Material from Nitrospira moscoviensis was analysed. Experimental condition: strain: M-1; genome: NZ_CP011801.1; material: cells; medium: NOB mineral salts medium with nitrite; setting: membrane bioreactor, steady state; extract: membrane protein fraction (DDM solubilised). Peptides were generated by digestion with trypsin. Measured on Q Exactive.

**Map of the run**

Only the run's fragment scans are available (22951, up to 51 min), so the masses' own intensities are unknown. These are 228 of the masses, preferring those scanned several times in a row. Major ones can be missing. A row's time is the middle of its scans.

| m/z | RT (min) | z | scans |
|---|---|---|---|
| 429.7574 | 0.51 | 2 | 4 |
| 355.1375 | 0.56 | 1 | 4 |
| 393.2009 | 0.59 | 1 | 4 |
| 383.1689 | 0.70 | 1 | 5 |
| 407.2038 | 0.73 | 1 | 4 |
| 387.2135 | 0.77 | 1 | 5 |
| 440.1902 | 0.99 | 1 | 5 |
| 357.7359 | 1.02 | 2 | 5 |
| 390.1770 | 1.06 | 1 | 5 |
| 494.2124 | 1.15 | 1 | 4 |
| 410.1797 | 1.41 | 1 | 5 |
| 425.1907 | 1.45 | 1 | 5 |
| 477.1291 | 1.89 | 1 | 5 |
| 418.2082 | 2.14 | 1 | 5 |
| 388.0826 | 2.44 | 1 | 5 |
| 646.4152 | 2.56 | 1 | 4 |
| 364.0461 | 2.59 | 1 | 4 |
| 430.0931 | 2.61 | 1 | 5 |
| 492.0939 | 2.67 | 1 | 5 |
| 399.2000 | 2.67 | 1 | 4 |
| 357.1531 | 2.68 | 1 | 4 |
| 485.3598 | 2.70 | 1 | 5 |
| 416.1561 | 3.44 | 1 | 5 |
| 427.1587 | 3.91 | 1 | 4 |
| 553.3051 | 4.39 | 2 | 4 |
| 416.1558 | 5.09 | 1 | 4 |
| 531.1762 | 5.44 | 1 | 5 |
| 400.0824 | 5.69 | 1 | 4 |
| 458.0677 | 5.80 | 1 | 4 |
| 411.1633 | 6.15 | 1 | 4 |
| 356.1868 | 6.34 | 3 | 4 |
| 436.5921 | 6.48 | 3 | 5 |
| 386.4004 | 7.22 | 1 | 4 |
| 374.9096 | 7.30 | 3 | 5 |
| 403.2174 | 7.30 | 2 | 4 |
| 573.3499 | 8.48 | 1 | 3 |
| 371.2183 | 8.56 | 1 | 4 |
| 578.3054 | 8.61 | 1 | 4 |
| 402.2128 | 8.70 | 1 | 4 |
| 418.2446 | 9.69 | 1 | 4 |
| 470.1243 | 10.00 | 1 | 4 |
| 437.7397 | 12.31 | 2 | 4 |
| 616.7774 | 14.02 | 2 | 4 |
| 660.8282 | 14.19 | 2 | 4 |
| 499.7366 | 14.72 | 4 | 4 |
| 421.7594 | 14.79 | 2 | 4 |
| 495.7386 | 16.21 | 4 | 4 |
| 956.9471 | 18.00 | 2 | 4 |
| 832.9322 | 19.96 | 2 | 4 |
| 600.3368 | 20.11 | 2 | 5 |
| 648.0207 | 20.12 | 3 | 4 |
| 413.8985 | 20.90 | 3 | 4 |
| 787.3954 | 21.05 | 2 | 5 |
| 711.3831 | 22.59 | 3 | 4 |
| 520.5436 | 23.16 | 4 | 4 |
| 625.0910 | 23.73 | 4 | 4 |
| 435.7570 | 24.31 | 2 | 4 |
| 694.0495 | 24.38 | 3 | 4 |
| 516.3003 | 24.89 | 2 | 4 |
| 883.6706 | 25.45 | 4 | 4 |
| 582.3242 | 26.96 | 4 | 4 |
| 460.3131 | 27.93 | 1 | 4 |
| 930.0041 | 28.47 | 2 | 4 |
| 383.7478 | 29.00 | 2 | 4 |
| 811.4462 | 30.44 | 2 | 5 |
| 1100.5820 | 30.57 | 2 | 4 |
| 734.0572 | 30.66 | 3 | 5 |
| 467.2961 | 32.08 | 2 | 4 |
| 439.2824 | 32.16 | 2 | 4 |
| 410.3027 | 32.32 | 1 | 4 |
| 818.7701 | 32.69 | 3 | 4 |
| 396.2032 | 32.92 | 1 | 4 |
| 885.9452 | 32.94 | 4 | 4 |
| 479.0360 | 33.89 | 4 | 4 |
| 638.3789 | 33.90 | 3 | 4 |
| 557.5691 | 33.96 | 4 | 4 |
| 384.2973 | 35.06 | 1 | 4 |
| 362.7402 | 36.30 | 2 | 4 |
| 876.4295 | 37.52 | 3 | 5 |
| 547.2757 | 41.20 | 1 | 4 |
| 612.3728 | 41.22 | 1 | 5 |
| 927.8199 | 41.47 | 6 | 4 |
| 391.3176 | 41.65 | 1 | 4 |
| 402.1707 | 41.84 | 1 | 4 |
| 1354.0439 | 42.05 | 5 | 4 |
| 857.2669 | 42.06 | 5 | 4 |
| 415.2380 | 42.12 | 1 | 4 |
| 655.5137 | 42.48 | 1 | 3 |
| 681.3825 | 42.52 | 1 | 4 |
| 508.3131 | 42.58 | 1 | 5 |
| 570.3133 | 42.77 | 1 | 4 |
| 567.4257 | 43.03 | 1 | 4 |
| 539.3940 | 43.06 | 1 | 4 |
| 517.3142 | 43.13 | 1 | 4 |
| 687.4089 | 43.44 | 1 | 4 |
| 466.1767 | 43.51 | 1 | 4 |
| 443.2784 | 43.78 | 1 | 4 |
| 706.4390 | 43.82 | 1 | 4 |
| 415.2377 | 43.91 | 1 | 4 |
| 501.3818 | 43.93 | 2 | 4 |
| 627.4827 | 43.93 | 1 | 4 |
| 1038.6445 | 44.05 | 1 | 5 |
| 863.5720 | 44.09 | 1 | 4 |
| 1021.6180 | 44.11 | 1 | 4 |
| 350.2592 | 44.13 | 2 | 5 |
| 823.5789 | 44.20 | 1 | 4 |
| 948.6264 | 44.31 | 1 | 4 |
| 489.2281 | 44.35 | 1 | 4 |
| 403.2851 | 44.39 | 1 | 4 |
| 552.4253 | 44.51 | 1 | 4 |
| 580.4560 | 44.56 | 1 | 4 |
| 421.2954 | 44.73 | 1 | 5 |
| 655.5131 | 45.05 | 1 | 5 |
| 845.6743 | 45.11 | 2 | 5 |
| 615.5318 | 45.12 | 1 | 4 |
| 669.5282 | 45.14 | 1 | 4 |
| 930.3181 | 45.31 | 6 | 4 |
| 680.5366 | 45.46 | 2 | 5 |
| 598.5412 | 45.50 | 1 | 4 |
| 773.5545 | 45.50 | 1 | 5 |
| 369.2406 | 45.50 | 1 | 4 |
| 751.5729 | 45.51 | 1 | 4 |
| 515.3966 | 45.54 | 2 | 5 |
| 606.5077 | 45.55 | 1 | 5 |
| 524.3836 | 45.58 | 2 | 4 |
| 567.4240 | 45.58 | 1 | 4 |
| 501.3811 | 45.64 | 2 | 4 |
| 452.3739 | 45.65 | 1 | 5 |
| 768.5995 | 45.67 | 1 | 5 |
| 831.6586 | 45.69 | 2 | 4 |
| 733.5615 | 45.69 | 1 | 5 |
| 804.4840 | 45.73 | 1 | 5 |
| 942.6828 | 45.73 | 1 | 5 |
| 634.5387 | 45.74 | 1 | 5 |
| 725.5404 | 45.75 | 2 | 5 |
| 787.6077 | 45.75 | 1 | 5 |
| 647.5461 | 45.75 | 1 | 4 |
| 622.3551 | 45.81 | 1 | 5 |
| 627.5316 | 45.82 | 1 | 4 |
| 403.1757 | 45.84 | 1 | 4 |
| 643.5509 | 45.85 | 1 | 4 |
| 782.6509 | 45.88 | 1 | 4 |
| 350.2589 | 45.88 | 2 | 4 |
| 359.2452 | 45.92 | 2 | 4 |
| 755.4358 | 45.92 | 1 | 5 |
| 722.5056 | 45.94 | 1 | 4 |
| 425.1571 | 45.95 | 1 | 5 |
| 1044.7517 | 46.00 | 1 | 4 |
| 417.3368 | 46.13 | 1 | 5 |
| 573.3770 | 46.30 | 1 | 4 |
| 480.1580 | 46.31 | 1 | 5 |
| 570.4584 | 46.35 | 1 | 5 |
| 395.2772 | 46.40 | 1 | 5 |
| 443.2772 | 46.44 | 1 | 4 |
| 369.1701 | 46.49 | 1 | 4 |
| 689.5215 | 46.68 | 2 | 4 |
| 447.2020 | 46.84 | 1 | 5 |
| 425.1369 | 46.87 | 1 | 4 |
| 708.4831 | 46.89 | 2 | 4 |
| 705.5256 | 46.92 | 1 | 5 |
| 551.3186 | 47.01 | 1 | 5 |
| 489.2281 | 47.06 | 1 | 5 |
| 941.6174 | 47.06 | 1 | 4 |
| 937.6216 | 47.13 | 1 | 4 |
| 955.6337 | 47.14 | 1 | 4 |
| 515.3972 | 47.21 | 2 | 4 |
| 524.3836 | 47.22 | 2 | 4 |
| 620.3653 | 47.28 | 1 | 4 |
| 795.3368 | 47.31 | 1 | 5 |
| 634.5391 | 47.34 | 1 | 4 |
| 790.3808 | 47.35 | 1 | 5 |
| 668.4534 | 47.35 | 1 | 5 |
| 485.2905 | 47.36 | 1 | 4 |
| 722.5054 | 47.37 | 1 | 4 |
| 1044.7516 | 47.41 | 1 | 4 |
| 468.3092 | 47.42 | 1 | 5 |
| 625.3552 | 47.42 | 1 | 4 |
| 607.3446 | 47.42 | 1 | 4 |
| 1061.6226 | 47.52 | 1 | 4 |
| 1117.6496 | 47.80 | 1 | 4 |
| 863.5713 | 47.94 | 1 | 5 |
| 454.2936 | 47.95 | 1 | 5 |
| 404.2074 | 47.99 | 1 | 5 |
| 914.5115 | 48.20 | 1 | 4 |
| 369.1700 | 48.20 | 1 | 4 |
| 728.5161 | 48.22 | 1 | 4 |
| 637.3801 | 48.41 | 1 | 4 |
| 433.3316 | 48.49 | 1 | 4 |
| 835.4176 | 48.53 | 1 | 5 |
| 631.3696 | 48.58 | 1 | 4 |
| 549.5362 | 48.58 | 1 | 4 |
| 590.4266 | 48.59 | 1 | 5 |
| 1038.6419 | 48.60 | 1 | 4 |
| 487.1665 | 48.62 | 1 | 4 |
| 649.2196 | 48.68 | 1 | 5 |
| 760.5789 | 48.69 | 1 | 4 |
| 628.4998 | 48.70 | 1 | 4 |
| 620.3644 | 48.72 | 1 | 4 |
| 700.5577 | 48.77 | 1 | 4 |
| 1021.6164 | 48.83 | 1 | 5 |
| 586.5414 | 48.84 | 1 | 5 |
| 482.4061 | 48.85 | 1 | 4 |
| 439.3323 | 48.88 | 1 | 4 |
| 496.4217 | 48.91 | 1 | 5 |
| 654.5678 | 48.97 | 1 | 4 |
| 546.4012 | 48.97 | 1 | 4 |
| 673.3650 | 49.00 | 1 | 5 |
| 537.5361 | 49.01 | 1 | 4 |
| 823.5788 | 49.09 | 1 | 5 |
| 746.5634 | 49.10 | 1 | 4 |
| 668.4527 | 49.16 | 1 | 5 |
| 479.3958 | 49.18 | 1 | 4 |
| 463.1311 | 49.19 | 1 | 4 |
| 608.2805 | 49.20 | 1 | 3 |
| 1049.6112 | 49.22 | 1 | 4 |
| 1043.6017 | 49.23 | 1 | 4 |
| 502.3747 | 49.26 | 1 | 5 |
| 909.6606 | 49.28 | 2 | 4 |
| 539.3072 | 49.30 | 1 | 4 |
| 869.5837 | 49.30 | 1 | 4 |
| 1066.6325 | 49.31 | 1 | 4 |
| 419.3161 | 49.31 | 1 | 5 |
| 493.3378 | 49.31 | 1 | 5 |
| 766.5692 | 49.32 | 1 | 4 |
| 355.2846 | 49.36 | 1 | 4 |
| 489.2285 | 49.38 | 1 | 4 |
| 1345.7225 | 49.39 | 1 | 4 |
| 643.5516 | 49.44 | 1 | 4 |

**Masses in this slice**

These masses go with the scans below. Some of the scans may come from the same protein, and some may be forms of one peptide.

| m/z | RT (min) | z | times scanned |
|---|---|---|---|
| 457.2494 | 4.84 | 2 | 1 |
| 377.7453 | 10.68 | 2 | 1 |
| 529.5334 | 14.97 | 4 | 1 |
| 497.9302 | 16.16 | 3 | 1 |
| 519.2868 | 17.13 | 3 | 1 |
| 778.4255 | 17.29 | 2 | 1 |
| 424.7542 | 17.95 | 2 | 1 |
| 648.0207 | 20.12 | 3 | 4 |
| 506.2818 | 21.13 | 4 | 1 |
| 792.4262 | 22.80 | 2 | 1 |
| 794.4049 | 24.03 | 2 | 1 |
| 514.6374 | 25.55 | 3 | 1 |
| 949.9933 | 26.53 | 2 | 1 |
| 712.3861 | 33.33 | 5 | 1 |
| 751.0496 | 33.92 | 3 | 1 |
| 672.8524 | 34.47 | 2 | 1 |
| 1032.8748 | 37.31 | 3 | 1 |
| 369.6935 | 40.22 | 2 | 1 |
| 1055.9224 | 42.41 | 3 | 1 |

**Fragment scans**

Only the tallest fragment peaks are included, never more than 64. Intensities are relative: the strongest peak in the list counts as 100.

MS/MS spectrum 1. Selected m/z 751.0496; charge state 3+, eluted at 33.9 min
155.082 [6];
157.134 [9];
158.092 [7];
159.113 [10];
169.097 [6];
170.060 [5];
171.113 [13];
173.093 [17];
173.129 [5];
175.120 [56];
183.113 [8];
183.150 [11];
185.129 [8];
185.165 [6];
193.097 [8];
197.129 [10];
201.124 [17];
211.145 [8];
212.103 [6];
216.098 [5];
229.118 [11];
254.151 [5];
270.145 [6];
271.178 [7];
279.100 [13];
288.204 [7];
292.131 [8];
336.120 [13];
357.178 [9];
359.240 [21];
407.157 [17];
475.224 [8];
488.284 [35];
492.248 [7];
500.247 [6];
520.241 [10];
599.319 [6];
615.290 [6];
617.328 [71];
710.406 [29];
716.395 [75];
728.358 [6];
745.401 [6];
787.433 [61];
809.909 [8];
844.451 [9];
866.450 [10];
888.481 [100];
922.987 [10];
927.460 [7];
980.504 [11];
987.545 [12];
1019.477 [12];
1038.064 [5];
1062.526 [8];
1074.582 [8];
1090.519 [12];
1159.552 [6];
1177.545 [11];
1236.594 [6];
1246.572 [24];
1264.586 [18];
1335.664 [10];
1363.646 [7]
Fragment matches: y1 +R = 175.12, y2 +I = 288.20, y3 +A = 359.24, y4 +E = 488.28, y5 +E = 617.33, y6 +V = 716.40, y7 +A = 787.43, y8 +T = 888.48, y9 +V = 987.55, y10 +S = 1074.58, y15++ = 809.91, y16++ +L = 866.45, y17++ +L = 922.99, y18++ +D = 980.50, b3 +AGY = 292.13, b4 +D = 407.16, b5 +L = 520.24, b9 = 1019.48, b10 +A = 1090.52, b11 +S = 1177.55, b12 +S = 1264.59, b13 +V = 1363.65, y1-NH3 = 158.09, y2-NH3 = 271.18, y5-H2O = 599.32, b12-H2O = 1246.57, a5 = 492.25, a10 = 1062.53, a12 = 1236.59, a13 = 1335.66, int(TA-H2O) = 155.08, int(AI-CO) = 157.13, int(AV) = 171.11, int(TA) = 173.09, int(VT-CO) = 173.13, int(VT-H2O) = 183.11, int(AI) = 185.13, int(VT) = 201.12, int(DL) = 229.12, int(YD) = 279.10, int(GYD) = 336.12, int(LDRD) = 500.25
Peptide: AGYDLLDRDASSVTAVEEAIR
Assignment confidence: 99%
From: Isoaspartyl peptidase (iaaA, A0A0K2GJH6)

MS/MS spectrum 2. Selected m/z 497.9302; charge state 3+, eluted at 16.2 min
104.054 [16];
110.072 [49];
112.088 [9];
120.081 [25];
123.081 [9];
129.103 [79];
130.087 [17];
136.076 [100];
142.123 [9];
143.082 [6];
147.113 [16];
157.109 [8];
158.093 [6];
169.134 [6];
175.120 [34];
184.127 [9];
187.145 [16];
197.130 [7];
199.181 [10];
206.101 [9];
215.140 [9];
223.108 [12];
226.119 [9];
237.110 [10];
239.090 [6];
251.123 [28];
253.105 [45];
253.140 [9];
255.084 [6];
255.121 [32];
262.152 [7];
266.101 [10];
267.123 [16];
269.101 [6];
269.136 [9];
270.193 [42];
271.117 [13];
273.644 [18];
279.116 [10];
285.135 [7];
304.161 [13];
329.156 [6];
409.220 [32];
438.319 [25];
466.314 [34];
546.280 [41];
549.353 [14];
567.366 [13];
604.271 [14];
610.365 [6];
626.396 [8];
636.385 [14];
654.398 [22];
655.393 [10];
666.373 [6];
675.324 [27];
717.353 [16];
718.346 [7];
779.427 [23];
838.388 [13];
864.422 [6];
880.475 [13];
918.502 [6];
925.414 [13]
Fragment matches: y2 +RS = 262.15, y3 +F = 409.22, y4 +H = 546.28, y4++ = 273.64, y5 +E = 675.32, y6 +Y = 838.39, y7 +S = 925.41, b2 +RL = 270.19, b3++ +P = 184.13, b4 +V = 466.31, b5 +T = 567.37, b6 +S = 654.40, y5-H2O++ = 329.16, b3-H2O++ = 175.12, b5-H2O = 549.35, b6-H2O = 636.39, a4 = 438.32, a6 = 626.40, int(PV-CO) = 169.13, int(PV) = 197.13, int(HF) = 285.14, imm. H = 110.07, imm. R-NH3 = 112.09, imm. F = 120.08, imm. Y = 136.08
Peptide: RLPVTSYEHFRS
Assignment confidence: 99%
From: Thiamine-monophosphate kinase (thiL, A0A0K2GG58)

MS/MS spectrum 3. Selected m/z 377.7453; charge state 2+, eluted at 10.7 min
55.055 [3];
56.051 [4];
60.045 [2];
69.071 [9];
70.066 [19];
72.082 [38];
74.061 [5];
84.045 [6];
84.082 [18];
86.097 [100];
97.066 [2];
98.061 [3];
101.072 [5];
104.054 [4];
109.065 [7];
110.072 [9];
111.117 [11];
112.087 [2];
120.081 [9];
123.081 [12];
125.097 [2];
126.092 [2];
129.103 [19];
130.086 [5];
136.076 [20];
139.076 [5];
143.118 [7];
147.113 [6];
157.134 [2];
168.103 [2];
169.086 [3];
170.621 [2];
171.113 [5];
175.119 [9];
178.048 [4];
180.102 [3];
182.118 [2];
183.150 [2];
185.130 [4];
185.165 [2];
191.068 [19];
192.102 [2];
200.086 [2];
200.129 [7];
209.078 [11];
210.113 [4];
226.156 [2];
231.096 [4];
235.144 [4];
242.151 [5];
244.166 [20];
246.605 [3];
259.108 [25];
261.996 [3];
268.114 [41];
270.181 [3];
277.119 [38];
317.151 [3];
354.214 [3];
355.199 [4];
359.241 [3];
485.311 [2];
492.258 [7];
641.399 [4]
Fragment matches: y1 +K = 147.11, y2 +P = 244.17, y4 +IQ = 485.31, y6 +GV = 641.40, b2 +IG = 171.11, b3 +V = 270.18, y1-H2O = 129.10, y1-NH3 = 130.09, y2-H2O = 226.16, y3-H2O = 354.21, y3-NH3 = 355.20, a2 = 143.12, imm. P = 70.07, imm. V = 72.08, imm. Q-NH3 = 84.05, imm. K-NH3 = 84.08, imm. L/I = 86.10, imm. Q = 101.07
Peptide: IGVIQPK
Assignment confidence: 98%
From: Thiamine-monophosphate kinase (thiL, A0A0K2GG58)

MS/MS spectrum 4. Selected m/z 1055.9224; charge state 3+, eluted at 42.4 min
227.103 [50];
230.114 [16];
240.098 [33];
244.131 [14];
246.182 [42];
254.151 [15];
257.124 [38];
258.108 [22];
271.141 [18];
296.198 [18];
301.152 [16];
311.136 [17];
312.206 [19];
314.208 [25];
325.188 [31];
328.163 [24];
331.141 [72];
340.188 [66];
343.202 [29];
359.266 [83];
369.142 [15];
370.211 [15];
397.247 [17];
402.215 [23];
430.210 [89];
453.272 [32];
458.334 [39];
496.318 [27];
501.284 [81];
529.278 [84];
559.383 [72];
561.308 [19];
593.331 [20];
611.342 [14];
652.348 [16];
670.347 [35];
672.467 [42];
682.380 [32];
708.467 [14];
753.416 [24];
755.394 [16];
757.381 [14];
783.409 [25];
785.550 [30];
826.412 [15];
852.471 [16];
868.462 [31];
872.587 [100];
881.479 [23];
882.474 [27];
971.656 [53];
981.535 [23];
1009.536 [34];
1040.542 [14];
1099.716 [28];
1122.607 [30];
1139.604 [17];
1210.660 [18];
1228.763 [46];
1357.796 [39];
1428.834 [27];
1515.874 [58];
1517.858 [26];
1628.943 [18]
Fragment matches: y2 +VK = 246.18, y3 +L = 359.27, y4 +V = 458.33, y5 +T = 559.38, y6 +L = 672.47, y7 +L = 785.55, y8 +S = 872.59, y9 +V = 971.66, y10 +Q = 1099.72, y11 +E = 1228.76, y12 +E = 1357.80, y13 +A = 1428.83, y14 +S = 1515.87, y15 +L = 1628.94, b4 = 343.20, b5 +W = 529.28, b8 +PEI = 868.46, b9 +L = 981.54, b11 +SA = 1139.60, b12 +A = 1210.66, b4-H2O = 325.19, a5 = 501.28, int(PE) = 227.10, int(SAA) = 230.11, int(EQ-H2O) = 240.10, int(VSG) = 244.13, int(QQ) = 257.12, int(EQ) = 258.11, int(AAQ) = 271.14, int(ILS-H2O) = 296.20, int(SAAA) = 301.15, int(ILS) = 314.21, int(AQQ) = 328.16, int(SGW) = 331.14, int(PEI) = 340.19, int(QQL) = 370.21, int(VSGW) = 430.21, int(PEIL) = 453.27, int(PEILSA) = 611.34
Peptide: VVSGWPEILSAAAQQLSAEEQVSLLTVLVK
Assignment confidence: 99%
From: Transcriptional regulator, MarR family (NITMOv2_3818, A0A0K2GGW6)

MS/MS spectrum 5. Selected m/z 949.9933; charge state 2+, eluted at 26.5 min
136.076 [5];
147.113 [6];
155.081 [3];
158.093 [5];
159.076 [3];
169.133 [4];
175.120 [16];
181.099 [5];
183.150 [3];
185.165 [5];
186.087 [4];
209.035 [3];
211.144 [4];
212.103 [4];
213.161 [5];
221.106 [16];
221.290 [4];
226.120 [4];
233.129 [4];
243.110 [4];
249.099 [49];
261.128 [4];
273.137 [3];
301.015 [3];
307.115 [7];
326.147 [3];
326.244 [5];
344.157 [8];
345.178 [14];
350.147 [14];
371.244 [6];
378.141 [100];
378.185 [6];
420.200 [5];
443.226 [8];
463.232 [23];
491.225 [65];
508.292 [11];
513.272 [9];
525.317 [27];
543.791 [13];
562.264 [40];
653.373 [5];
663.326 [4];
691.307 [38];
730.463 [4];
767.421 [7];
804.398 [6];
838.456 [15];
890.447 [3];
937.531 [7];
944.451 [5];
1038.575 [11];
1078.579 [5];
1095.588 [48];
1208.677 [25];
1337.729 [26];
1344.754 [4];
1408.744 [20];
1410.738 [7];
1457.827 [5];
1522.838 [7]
Fragment matches: y1 +R = 175.12, y3 +PV = 371.24, y5 +PG = 525.32, y6 +Q = 653.37, y7 +N = 767.42, y8 +A = 838.46, y9 +V = 937.53, y10 +T = 1038.58, y11 +G = 1095.59, y12 +L = 1208.68, y13 +E = 1337.73, y14 +A = 1408.74, b2 +[Gln->pyro-Glu]-QH = 249.10, b3 +E = 378.14, b4 +L = 491.23, b5 +A = 562.26, b6 +E = 691.31, b7 +L = 804.40, y1-NH3 = 158.09, y5-NH3 = 508.29, y11-NH3 = 1078.58, b9-H2O = 944.45, a2 = 221.11, a3 = 350.15, a4 = 463.23, int(PG) = 155.08, int(GT) = 159.08, int(AN) = 186.09, int(QP) = 226.12, int(NQ) = 243.11
Peptide: [Gln->pyro-Glu]-QHELAELGTVANQPGPVR
Assignment confidence: 99%
From: DUF3209 domain-containing protein (NITMOv2_1591, A0A0K2GAP3)

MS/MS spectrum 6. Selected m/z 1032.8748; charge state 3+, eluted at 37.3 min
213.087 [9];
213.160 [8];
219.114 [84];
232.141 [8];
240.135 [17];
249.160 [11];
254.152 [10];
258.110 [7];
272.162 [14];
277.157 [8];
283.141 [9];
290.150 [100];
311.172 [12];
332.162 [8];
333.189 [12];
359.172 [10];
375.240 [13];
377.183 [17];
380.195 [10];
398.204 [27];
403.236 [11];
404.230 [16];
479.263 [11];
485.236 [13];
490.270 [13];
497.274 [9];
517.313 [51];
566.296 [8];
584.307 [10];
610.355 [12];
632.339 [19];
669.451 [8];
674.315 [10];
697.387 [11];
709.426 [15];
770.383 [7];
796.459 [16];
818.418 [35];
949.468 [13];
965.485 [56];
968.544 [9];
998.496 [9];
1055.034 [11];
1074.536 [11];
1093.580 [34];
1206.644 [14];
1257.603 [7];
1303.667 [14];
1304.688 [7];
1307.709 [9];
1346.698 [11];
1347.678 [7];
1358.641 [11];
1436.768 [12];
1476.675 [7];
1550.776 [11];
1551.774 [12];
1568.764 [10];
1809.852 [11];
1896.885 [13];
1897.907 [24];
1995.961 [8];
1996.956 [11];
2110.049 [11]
Fragment matches: -
Peptide: no confident match

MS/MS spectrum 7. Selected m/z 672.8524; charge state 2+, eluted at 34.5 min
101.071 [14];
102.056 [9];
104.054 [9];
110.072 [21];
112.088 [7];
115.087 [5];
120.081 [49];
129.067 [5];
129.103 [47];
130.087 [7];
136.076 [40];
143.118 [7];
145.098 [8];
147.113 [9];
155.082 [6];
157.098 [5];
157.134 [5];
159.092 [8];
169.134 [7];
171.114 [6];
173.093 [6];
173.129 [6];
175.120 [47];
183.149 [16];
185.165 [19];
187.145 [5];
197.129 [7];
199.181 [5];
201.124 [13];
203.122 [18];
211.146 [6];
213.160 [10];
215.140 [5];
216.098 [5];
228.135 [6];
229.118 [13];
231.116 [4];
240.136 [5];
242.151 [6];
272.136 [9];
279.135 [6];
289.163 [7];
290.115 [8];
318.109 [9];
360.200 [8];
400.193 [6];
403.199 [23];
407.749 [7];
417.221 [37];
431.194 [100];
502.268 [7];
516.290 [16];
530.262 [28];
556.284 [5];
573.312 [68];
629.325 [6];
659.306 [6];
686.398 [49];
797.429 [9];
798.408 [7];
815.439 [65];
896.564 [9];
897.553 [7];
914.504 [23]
Fragment matches: y1 +R = 175.12, y5 = 573.31, y6 +L = 686.40, y7 +E = 815.44, y8 +V = 914.50, b2 +GA = 129.07, b3 +S = 216.10, b6 +TGG = 431.19, b7 +V = 530.26, b8 +E = 659.31, y5-NH3 = 556.28, y7-H2O = 797.43, y7-NH3 = 798.41, a2 = 101.07, int(GV-CO) = 129.10, int(PG) = 155.08, int(GV) = 157.10, int(LP-CO) = 183.15, int(VE-CO) = 201.12, int(LP) = 211.15, int(VE) = 229.12, imm. E = 102.06, imm. M = 104.05, imm. R-NH3 = 112.09
Peptide: GASTGGVELMLPGR
Assignment confidence: 98%
From: Isoaspartyl peptidase (iaaA, A0A0K2GJH6)

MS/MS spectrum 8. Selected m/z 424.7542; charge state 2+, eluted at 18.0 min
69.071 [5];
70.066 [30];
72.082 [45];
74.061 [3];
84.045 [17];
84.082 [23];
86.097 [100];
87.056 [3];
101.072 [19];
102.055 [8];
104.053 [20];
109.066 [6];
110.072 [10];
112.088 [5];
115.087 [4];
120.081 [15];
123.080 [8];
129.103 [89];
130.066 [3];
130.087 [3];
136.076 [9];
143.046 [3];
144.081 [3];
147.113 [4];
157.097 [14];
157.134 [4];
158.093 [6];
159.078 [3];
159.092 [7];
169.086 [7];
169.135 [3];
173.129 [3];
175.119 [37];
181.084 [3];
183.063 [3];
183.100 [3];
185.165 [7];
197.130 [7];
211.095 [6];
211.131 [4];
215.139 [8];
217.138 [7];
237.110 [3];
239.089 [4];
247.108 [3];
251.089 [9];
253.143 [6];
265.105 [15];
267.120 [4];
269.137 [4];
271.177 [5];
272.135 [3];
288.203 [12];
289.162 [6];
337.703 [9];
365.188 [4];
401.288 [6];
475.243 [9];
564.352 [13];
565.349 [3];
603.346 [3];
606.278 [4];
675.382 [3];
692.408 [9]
Fragment matches: y1 +R = 175.12, y2 +L = 288.20, y3 +L = 401.29, y4 +Y = 564.35, y5 +Q = 692.41, b2 +GV = 157.10, y1-NH3 = 158.09, y2-NH3 = 271.18, y5-NH3 = 675.38, a2 = 129.10, imm. V = 72.08, imm. Q-NH3 = 84.05, imm. L/I = 86.10, imm. Q = 101.07, imm. R-NH3 = 112.09, imm. Y = 136.08
Peptide: GVQYLLR
Assignment confidence: 99%
From: Squalene--hopene cyclase (shc, A0A0K2G895)

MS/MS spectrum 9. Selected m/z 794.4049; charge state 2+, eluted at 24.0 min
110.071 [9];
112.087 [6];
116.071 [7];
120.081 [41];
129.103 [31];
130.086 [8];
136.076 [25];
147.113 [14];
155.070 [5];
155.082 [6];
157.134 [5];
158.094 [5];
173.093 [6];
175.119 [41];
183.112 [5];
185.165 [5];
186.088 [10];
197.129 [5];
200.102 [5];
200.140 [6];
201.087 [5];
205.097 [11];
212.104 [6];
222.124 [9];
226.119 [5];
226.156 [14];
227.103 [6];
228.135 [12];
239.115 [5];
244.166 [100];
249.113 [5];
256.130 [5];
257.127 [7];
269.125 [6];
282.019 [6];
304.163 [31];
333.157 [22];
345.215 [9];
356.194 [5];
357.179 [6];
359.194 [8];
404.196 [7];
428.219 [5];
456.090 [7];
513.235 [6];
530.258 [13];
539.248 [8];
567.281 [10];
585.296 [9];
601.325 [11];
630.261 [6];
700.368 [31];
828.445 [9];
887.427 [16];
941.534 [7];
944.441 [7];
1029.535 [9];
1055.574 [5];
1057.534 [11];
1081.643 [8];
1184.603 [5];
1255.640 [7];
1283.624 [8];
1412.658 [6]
Fragment matches: y1 +K = 147.11, y2 +P = 244.17, y3 +D = 359.19, y5 +EI = 601.33, y7 +QV = 828.45, y8 +I = 941.53, y9 +N = 1055.57, y10 +E = 1184.60, y11 +A = 1255.64, b2 +FG = 205.10, b3 +Q = 333.16, b4 +A = 404.20, y1-H2O = 129.10, y1-NH3 = 130.09, y2-H2O = 226.16, b6-NH3 = 630.26, int(GQA) = 257.13, int(NIQ) = 356.19, int(ENI) = 357.18, imm. F = 120.08
Peptide: FGQAENIQVEIDPK
Assignment confidence: 99%
From: Transcription termination/antitermination protein NusA (nusA, A0A0K2GIS2)

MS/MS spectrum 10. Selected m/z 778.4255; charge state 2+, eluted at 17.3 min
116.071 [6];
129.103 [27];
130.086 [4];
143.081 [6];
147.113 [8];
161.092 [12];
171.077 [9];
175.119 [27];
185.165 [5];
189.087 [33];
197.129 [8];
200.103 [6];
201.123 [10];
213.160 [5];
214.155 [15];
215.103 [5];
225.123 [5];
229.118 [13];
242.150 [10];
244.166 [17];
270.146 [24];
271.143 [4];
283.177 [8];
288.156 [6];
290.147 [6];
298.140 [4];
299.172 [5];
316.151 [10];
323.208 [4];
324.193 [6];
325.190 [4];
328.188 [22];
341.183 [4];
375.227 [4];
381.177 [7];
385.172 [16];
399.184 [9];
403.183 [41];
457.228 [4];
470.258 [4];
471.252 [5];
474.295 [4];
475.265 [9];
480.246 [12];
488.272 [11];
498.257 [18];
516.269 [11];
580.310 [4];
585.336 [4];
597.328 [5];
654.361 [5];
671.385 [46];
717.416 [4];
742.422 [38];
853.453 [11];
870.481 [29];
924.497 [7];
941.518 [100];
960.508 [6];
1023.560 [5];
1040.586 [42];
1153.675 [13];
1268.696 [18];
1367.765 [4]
Fragment matches: y1 +R = 175.12, y2 +D = 290.15, y4 +GK = 475.27, y6 +PV = 671.39, y7 +A = 742.42, y8 +Q = 870.48, y9 +A = 941.52, y10 +V = 1040.59, y11 +L = 1153.68, y12 +D = 1268.70, y13 +V = 1367.77, b2 +ST = 189.09, b3 +V = 288.16, b4 +D = 403.18, b5 +L = 516.27, y6-NH3 = 654.36, y8-NH3 = 853.45, y9-NH3 = 924.50, y10-NH3 = 1023.56, b2-H2O = 171.08, b3-H2O = 270.15, b4-H2O = 385.17, b5-H2O = 498.26, b6-H2O = 597.33, a2 = 161.09, a5 = 488.27, int(LV-CO) = 185.17, int(PV) = 197.13, int(AQ) = 200.10, int(TV) = 201.12, int(LV) = 213.16, int(VD) = 215.10, int(DL) = 229.12, int(TVD-H2O) = 298.14, int(VAQ) = 299.17, int(TVD) = 316.15, int(APVG) = 325.19, int(VDL) = 328.19
Peptide: STVDLVAQAPVGKDR
Assignment confidence: 99%
From: DUF4398 domain-containing protein (NITMOv2_0279, A0A0K2G6Y9)
Another precursor seems to contribute: QIVANAGGEGSVVVEK, charge 2, m/z 778.92; its peaks: y1 = 147.11, b2 = 242.15, y3 = 375.23, y4 = 474.30, y7 = 717.42, y10 = 960.51

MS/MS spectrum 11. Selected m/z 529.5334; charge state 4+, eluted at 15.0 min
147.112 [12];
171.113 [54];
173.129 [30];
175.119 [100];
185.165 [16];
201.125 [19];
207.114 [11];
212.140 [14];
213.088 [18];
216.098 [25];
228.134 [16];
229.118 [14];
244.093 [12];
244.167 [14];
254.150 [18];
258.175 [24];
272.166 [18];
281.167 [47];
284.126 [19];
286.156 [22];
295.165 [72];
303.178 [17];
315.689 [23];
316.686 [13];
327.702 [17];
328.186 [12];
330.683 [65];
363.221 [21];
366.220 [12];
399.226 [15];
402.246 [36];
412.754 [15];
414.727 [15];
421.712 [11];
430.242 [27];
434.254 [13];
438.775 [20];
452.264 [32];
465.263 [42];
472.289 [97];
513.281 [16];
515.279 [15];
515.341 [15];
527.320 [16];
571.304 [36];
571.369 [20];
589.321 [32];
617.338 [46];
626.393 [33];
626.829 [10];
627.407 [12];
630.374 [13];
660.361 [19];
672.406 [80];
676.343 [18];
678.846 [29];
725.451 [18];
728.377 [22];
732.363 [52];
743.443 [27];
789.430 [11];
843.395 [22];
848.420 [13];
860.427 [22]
Fragment matches: y1 +R = 175.12, y4 +AIR = 515.34, y4++ = 258.18, y5 +D = 630.37, y5++ = 315.69, y8++ +AID = 465.26, y10++ +PD = 571.30, y12++ +SQ = 678.85, y13++ +V = 728.38, b4 = 452.26, b5 +H = 589.32, b5++ = 295.17, b6 +A = 660.36, b6++ = 330.68, b4-H2O = 434.25, b5-H2O++ = 286.16, b8-H2O++ = 414.73, int(PDA) = 284.13
Peptide: RPPTHAVSQPDAIDDAIRR
Assignment confidence: 99%
From: Squalene--hopene cyclase (shc, A0A0K2G895)

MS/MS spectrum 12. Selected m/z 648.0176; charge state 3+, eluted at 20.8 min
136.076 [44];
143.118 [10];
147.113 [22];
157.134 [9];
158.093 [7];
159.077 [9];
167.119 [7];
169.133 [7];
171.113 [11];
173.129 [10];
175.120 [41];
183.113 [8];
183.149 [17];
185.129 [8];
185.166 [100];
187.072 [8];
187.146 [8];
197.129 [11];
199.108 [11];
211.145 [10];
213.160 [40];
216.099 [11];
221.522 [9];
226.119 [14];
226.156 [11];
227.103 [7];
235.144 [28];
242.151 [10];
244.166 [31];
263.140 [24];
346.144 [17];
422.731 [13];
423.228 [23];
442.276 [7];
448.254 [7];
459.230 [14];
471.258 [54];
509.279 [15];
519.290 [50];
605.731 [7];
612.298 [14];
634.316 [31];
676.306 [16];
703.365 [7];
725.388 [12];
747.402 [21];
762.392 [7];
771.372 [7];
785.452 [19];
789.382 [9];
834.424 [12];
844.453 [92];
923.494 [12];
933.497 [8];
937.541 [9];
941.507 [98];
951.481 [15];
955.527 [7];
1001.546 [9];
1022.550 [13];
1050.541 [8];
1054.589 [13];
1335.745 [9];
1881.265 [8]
Fragment matches: y1 +R = 175.12, y4 +ATT = 448.25, y5 +A = 519.29, y6 +D = 634.32, y7 +L = 747.40, y8 +P = 844.45, y8++ = 422.73, y9 +P = 941.51, y9++ = 471.26, y10 +L = 1054.59, b2 +LV = 213.16, b9 = 1001.55, y1-NH3 = 158.09, y9-H2O = 923.49, b9-CH4SO = 937.54, a2 = 185.17, int(DA-CO) = 159.08, int(PT-CO) = 171.11, int(LP-CO) = 183.15, int(DA) = 187.07, int(PT) = 199.11, int(LP) = 211.15, int(KP) = 226.16, int(PTM[Oxidation]) = 346.14, int(PPLD) = 423.23, int(PTM[Oxidation]L) = 459.23
Peptide: LVSDKPTM[Oxidation]LPPLDAATTR
Assignment confidence: 99%
From: Squalene--hopene cyclase (shc, A0A0K2G895)

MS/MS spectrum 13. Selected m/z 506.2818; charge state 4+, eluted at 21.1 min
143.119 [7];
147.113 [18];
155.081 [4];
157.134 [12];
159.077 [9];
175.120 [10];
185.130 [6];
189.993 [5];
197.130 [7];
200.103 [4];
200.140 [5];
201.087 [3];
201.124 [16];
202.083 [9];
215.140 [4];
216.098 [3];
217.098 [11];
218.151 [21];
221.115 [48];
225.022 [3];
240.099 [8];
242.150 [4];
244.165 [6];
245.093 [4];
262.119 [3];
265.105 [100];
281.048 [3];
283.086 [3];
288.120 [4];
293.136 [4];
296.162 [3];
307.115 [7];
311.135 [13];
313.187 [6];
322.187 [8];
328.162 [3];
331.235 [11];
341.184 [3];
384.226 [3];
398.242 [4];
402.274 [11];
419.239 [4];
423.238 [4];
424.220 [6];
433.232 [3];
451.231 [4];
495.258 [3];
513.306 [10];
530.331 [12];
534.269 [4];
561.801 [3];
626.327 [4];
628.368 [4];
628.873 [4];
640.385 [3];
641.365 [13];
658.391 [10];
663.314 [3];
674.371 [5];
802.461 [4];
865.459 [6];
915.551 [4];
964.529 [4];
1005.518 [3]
Fragment matches: y1 +K = 147.11, y2 +A = 218.15, y3 +L = 331.24, y4 +A = 402.27, y5 +Q = 530.33, y6 +Q = 658.39, b2 +AI = 185.13, b3 +H = 322.19, b4 +E = 451.23, b8 = 865.46, b8++ = 433.23, b9 +V = 964.53, b11++ +SA = 561.80, b12++ +E = 626.33, y2-H2O = 200.14, y2-NH3 = 201.12, y5-NH3 = 513.31, y6-NH3 = 641.37, a2 = 157.13, a4 = 423.24, int(SAE) = 288.12, int(QAL) = 313.19, int(QQA) = 328.16, int(QALA) = 384.23
Peptide: AIHEKSQAVSAEIQQALAK
Assignment confidence: 99%
From: DUF4398 domain-containing protein (NITMOv2_0279, A0A0K2G6Y9)

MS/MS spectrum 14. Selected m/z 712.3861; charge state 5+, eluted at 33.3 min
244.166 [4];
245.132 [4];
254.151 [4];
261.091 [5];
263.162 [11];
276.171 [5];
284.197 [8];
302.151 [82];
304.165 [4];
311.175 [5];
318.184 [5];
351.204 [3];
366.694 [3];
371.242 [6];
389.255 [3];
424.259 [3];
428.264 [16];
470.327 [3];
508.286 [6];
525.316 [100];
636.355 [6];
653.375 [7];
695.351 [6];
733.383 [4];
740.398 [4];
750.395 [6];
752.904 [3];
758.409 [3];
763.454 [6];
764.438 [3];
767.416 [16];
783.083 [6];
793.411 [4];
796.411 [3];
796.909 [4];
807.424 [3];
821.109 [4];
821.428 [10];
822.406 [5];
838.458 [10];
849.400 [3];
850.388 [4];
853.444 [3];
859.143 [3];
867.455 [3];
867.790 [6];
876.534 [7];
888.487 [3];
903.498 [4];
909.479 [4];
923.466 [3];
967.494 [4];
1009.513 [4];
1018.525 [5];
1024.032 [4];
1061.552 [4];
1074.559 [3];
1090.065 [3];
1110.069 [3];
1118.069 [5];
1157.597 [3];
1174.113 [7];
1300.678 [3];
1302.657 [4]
Fragment matches: y3 +PVR = 371.24, y4 +G = 428.26, y5 +P = 525.32, y5++ = 263.16, y6 +Q = 653.38, y7 +N = 767.42, y8 +A = 838.46, b3 +LGL = 284.20, b21++ = 1174.11, b21+++ = 783.08, y5-NH3 = 508.29, y6-NH3 = 636.36, y7-NH3 = 750.40, y8-NH3 = 821.43, b24-H2O++ = 1300.68, int(LM) = 245.13, int(GPV) = 254.15, int(ME) = 261.09, int(PGPV) = 351.20
Peptide: LGLMEVLGVKNEAERQHELAELGTVANQPGPVR via the M+3 peak
Assignment confidence: 85%
From: DUF3209 domain-containing protein (NITMOv2_1591, A0A0K2GAP3)

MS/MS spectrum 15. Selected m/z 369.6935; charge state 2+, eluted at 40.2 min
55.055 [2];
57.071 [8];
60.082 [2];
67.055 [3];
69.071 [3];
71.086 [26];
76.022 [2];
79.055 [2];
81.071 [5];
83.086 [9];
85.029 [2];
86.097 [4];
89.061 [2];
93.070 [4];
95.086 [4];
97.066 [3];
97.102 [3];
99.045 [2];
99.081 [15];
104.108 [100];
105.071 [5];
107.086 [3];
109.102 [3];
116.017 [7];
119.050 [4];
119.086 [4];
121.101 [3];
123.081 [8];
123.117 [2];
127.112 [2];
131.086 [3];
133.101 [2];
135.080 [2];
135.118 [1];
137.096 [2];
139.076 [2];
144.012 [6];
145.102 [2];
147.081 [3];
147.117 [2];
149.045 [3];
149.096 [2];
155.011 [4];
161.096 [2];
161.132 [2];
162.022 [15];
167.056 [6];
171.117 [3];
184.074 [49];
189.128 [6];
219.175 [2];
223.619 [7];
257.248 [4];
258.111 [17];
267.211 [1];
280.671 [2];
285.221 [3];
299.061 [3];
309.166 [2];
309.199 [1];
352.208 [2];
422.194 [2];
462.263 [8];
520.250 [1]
Fragment matches: -
Peptide: no reliable match

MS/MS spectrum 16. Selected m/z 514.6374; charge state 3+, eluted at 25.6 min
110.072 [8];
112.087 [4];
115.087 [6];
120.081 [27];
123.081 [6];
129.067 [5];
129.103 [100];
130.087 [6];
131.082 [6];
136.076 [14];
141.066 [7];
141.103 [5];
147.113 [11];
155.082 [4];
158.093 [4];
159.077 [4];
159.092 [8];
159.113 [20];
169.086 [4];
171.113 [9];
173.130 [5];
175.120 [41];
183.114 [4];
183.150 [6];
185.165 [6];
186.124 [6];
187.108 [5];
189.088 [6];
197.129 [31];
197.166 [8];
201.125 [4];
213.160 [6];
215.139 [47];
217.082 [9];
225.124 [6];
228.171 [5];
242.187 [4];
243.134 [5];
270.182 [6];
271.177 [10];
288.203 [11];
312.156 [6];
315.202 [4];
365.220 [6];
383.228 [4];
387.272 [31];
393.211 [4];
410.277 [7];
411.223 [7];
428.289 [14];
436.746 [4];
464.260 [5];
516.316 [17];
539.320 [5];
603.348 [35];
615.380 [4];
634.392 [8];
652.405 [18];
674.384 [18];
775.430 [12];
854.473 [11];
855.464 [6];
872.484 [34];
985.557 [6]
Fragment matches: y1 +R = 175.12, y2 +I = 288.20, y3 +V = 387.27, y4 +E = 516.32, y5 +S = 603.35, y6 +A = 674.38, y7 +T = 775.43, y8 +P = 872.48, y8++ = 436.75, b2 +EL = 243.13, y1-NH3 = 158.09, y2-NH3 = 271.18, y8-H2O = 854.47, y8-NH3 = 855.46, b2-H2O = 225.12, b3-H2O = 312.16, b4-H2O = 411.22, b5-H2O = 539.32, b6-H2O = 652.41, a2 = 215.14, int(AS-CO) = 131.08, int(AS-H2O) = 141.07, int(AS) = 159.08, int(SV-CO) = 159.11, int(LS-CO) = 173.13, int(LS-H2O) = 183.11, int(VI-CO) = 185.17, int(SV) = 187.11, int(SE-CO) = 189.09, int(LS) = 201.13, int(VI) = 213.16, int(SE) = 217.08, int(VK) = 228.17, int(KL) = 242.19, int(SVK) = 315.20, int(LPTA) = 383.23, int(LSVK) = 428.29, imm. R-NH3 = 112.09
Peptide: ELSVKLPTASEVIR
Assignment confidence: 99%
From: Transcriptional regulator, MarR family (NITMOv2_3818, A0A0K2GGW6)

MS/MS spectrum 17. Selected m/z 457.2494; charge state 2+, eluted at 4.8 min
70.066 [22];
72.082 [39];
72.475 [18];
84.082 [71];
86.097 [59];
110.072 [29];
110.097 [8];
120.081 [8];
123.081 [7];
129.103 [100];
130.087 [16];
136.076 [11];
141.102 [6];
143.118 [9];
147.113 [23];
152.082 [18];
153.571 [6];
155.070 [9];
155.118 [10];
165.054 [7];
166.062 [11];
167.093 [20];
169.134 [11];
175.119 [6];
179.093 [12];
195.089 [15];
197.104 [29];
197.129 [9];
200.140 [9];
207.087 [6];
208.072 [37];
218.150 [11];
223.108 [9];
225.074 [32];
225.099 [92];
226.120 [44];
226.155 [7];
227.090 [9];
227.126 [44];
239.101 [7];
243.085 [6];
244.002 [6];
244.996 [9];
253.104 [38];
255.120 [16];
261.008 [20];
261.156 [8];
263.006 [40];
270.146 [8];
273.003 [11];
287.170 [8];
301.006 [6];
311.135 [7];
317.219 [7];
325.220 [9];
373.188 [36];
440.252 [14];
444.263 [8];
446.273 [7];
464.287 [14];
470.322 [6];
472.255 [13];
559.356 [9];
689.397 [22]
Fragment matches: y1 +K = 147.11, y2 +A = 218.15, y3 +V = 317.22, y4 +F = 464.29, y6 +PQ = 689.40, b2 +SH = 225.10, y1-H2O = 129.10, y1-NH3 = 130.09, y2-H2O = 200.14, b2-H2O = 207.09, a2 = 197.10, int(PQF) = 373.19, int(PQFV) = 472.26, imm. P = 70.07, imm. V = 72.08, imm. K-NH3 = 84.08, imm. H = 110.07, imm. F = 120.08
Peptide: SHPQFVAK
Assignment confidence: 99%
From: Transcription termination/antitermination protein NusA (nusA, A0A0K2GIS2)

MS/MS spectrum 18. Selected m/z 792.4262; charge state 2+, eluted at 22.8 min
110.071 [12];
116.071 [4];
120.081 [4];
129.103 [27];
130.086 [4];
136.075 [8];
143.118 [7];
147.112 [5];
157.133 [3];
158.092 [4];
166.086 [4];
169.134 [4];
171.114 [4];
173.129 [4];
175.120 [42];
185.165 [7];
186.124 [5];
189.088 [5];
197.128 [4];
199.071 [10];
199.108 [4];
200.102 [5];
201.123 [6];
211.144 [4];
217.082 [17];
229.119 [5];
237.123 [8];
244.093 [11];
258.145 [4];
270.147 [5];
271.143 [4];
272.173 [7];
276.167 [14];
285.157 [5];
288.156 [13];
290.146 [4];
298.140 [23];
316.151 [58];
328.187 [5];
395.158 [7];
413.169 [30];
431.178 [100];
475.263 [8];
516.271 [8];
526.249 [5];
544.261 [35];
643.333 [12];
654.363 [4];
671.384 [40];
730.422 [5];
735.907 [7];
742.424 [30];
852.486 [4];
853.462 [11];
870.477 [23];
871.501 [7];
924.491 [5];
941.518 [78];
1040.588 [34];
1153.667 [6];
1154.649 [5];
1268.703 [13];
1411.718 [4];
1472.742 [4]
Relative to scan 10, this peptide measures about 28.00 Da heavier. The peaks in common include that scan's y4, y6, y7, y8, y9, y10, y11 and y12. Moved by the same mass: that scan's b2 to 217.08, b3 to 316.15, b4 to 431.18, b5 to 544.26.
Fragment matches: y1 +R = 175.12, y2 +D = 290.15, y4 +GK = 475.26, y6 +PV = 671.38, y7 +A = 742.42, y8 +Q = 870.48, y9 +A = 941.52, y10 +V = 1040.59, y11 +L = 1153.67, y12 +D = 1268.70, b2 +[Formyl]-ST = 217.08, b3 +V = 316.15, b4 +D = 431.18, b5 +L = 544.26, b6 +V = 643.33, y1-NH3 = 158.09, y6-NH3 = 654.36, y8-NH3 = 853.46, y9-NH3 = 924.49, b2-H2O = 199.07, b3-H2O = 298.14, b4-H2O = 413.17, b5-H2O = 526.25, a2 = 189.09, a3 = 288.16, int(VA-CO) = 143.12, int(PV-CO) = 169.13, int(VA) = 171.11, int(TV-CO) = 173.13, int(GK) = 186.12, int(PV) = 197.13, int(AQ) = 200.10, int(TV) = 201.12, int(DL) = 229.12, int(VDL) = 328.19
Peptide: [Formyl]-STVDLVAQAPVGKDR
Assignment confidence: 85%
From: DUF4398 domain-containing protein (NITMOv2_0279, A0A0K2G6Y9)

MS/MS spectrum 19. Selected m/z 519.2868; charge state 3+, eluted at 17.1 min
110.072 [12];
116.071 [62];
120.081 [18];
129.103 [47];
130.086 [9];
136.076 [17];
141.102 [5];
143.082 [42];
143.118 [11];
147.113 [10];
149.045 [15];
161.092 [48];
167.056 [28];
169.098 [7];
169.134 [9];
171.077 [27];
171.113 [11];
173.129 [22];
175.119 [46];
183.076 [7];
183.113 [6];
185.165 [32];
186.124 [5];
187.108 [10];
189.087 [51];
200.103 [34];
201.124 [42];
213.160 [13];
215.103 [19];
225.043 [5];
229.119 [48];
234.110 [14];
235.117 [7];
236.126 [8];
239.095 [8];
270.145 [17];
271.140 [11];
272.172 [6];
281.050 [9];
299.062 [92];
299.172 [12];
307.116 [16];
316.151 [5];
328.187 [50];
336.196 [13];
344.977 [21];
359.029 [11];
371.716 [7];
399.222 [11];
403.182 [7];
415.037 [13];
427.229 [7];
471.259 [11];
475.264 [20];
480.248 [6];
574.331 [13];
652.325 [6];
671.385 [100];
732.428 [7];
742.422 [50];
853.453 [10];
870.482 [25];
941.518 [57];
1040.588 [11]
The same neutral mass as scan 10, in a different charge state and at about the same time. Recurring here: scan 10's b4, y1, y4, y6, y7, y8, y9 and y10.
Fragment matches: y1 +R = 175.12, y4 +GKD = 475.26, y5 +V = 574.33, y6 +P = 671.39, y6++ = 336.20, y7 +A = 742.42, y7++ = 371.72, y8 +Q = 870.48, y9 +A = 941.52, y9++ = 471.26, y10 +V = 1040.59, b2 +ST = 189.09, b4 +VD = 403.18, y8-NH3 = 853.45, y8-NH3++ = 427.23, b2-H2O = 171.08, b3-H2O = 270.15, a2 = 161.09, int(AQA) = 271.14, int(VAQ) = 299.17, int(TVD) = 316.15, int(VDL) = 328.19, int(DLVA) = 399.22
Peptide: STVDLVAQAPVGKDR
Assignment confidence: 99%
From: DUF4398 domain-containing protein (NITMOv2_0279, A0A0K2G6Y9)

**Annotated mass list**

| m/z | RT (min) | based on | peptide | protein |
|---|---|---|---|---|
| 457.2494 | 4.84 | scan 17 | SHPQFVAK | nusA |
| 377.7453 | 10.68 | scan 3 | IGVIQPK | thiL |
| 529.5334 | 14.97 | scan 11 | RPPTHAVSQPDAIDDAIRR | shc |
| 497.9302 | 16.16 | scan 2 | RLPVTSYEHFRS | thiL |
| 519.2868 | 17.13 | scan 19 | STVDLVAQAPVGKDR | DUF4398 domain-containing protein (A0A0K2G6Y9) |
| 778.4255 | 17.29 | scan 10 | STVDLVAQAPVGKDR | DUF4398 domain-containing protein (A0A0K2G6Y9) |
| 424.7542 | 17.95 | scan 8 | GVQYLLR | shc |
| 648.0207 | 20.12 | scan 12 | LVSDKPTM[Oxidation]LPPLDAATTR | shc |
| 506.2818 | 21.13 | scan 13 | AIHEKSQAVSAEIQQALAK | DUF4398 domain-containing protein (A0A0K2G6Y9) |
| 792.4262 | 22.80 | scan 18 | [Formyl]-STVDLVAQAPVGKDR | DUF4398 domain-containing protein (A0A0K2G6Y9) |
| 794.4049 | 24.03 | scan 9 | FGQAENIQVEIDPK | nusA |
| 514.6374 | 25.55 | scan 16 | ELSVKLPTASEVIR | Transcriptional regulator, MarR family (A0A0K2GGW6) |
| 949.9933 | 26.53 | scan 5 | [Gln->pyro-Glu]-QHELAELGTVANQPGPVR | DUF3209 domain-containing protein (A0A0K2GAP3) |
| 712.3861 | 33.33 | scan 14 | LGLMEVLGVKNEAERQHELAELGTVANQPGPVR via the M+3 peak | DUF3209 domain-containing protein (A0A0K2GAP3) |
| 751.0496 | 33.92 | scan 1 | AGYDLLDRDASSVTAVEEAIR | iaaA |
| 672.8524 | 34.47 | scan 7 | GASTGGVELMLPGR | iaaA |
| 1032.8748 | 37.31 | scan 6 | not assigned | - |
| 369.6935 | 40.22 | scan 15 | not assigned | - |
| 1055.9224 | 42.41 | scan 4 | VVSGWPEILSAAAQQLSAEEQVSLLTVLVK | Transcriptional regulator, MarR family (A0A0K2GGW6) |

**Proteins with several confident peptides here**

- Scans 1 and 7: 2 peptides of Isoaspartyl peptidase (iaaA, A0A0K2GJH6). These scans cover residues 15-35 and 175-188 of its 293 residues.
- Scans 2 and 3: 2 peptides of Thiamine-monophosphate kinase (thiL, A0A0K2GG58). These scans cover residues 315-321 and 336-347 of its 347 residues.
- Scans 4 and 16: 2 peptides of Transcriptional regulator, MarR family (NITMOv2_3818, A0A0K2GGW6). These scans cover residues 67-80 and 114-143 of its 220 residues.
- Scans 5 and 14: 2 peptides of DUF3209 domain-containing protein (NITMOv2_1591, A0A0K2GAP3). These scans cover residues 11-43 of its 124 residues.
- Scans 8, 11 and 12: 3 peptides of Squalene--hopene cyclase (shc, A0A0K2G895). These scans cover residues 37-73 and 650-656 of its 725 residues.
- Scans 9 and 17: 2 peptides of Transcription termination/antitermination protein NusA (nusA, A0A0K2GIS2). These scans cover residues 39-52 and 199-206 of its 389 residues.
- Scans 10, 13, 18 and 19: 2 peptides of DUF4398 domain-containing protein (NITMOv2_0279, A0A0K2G6Y9). These scans cover residues 124-138 and 176-194 of its 206 residues.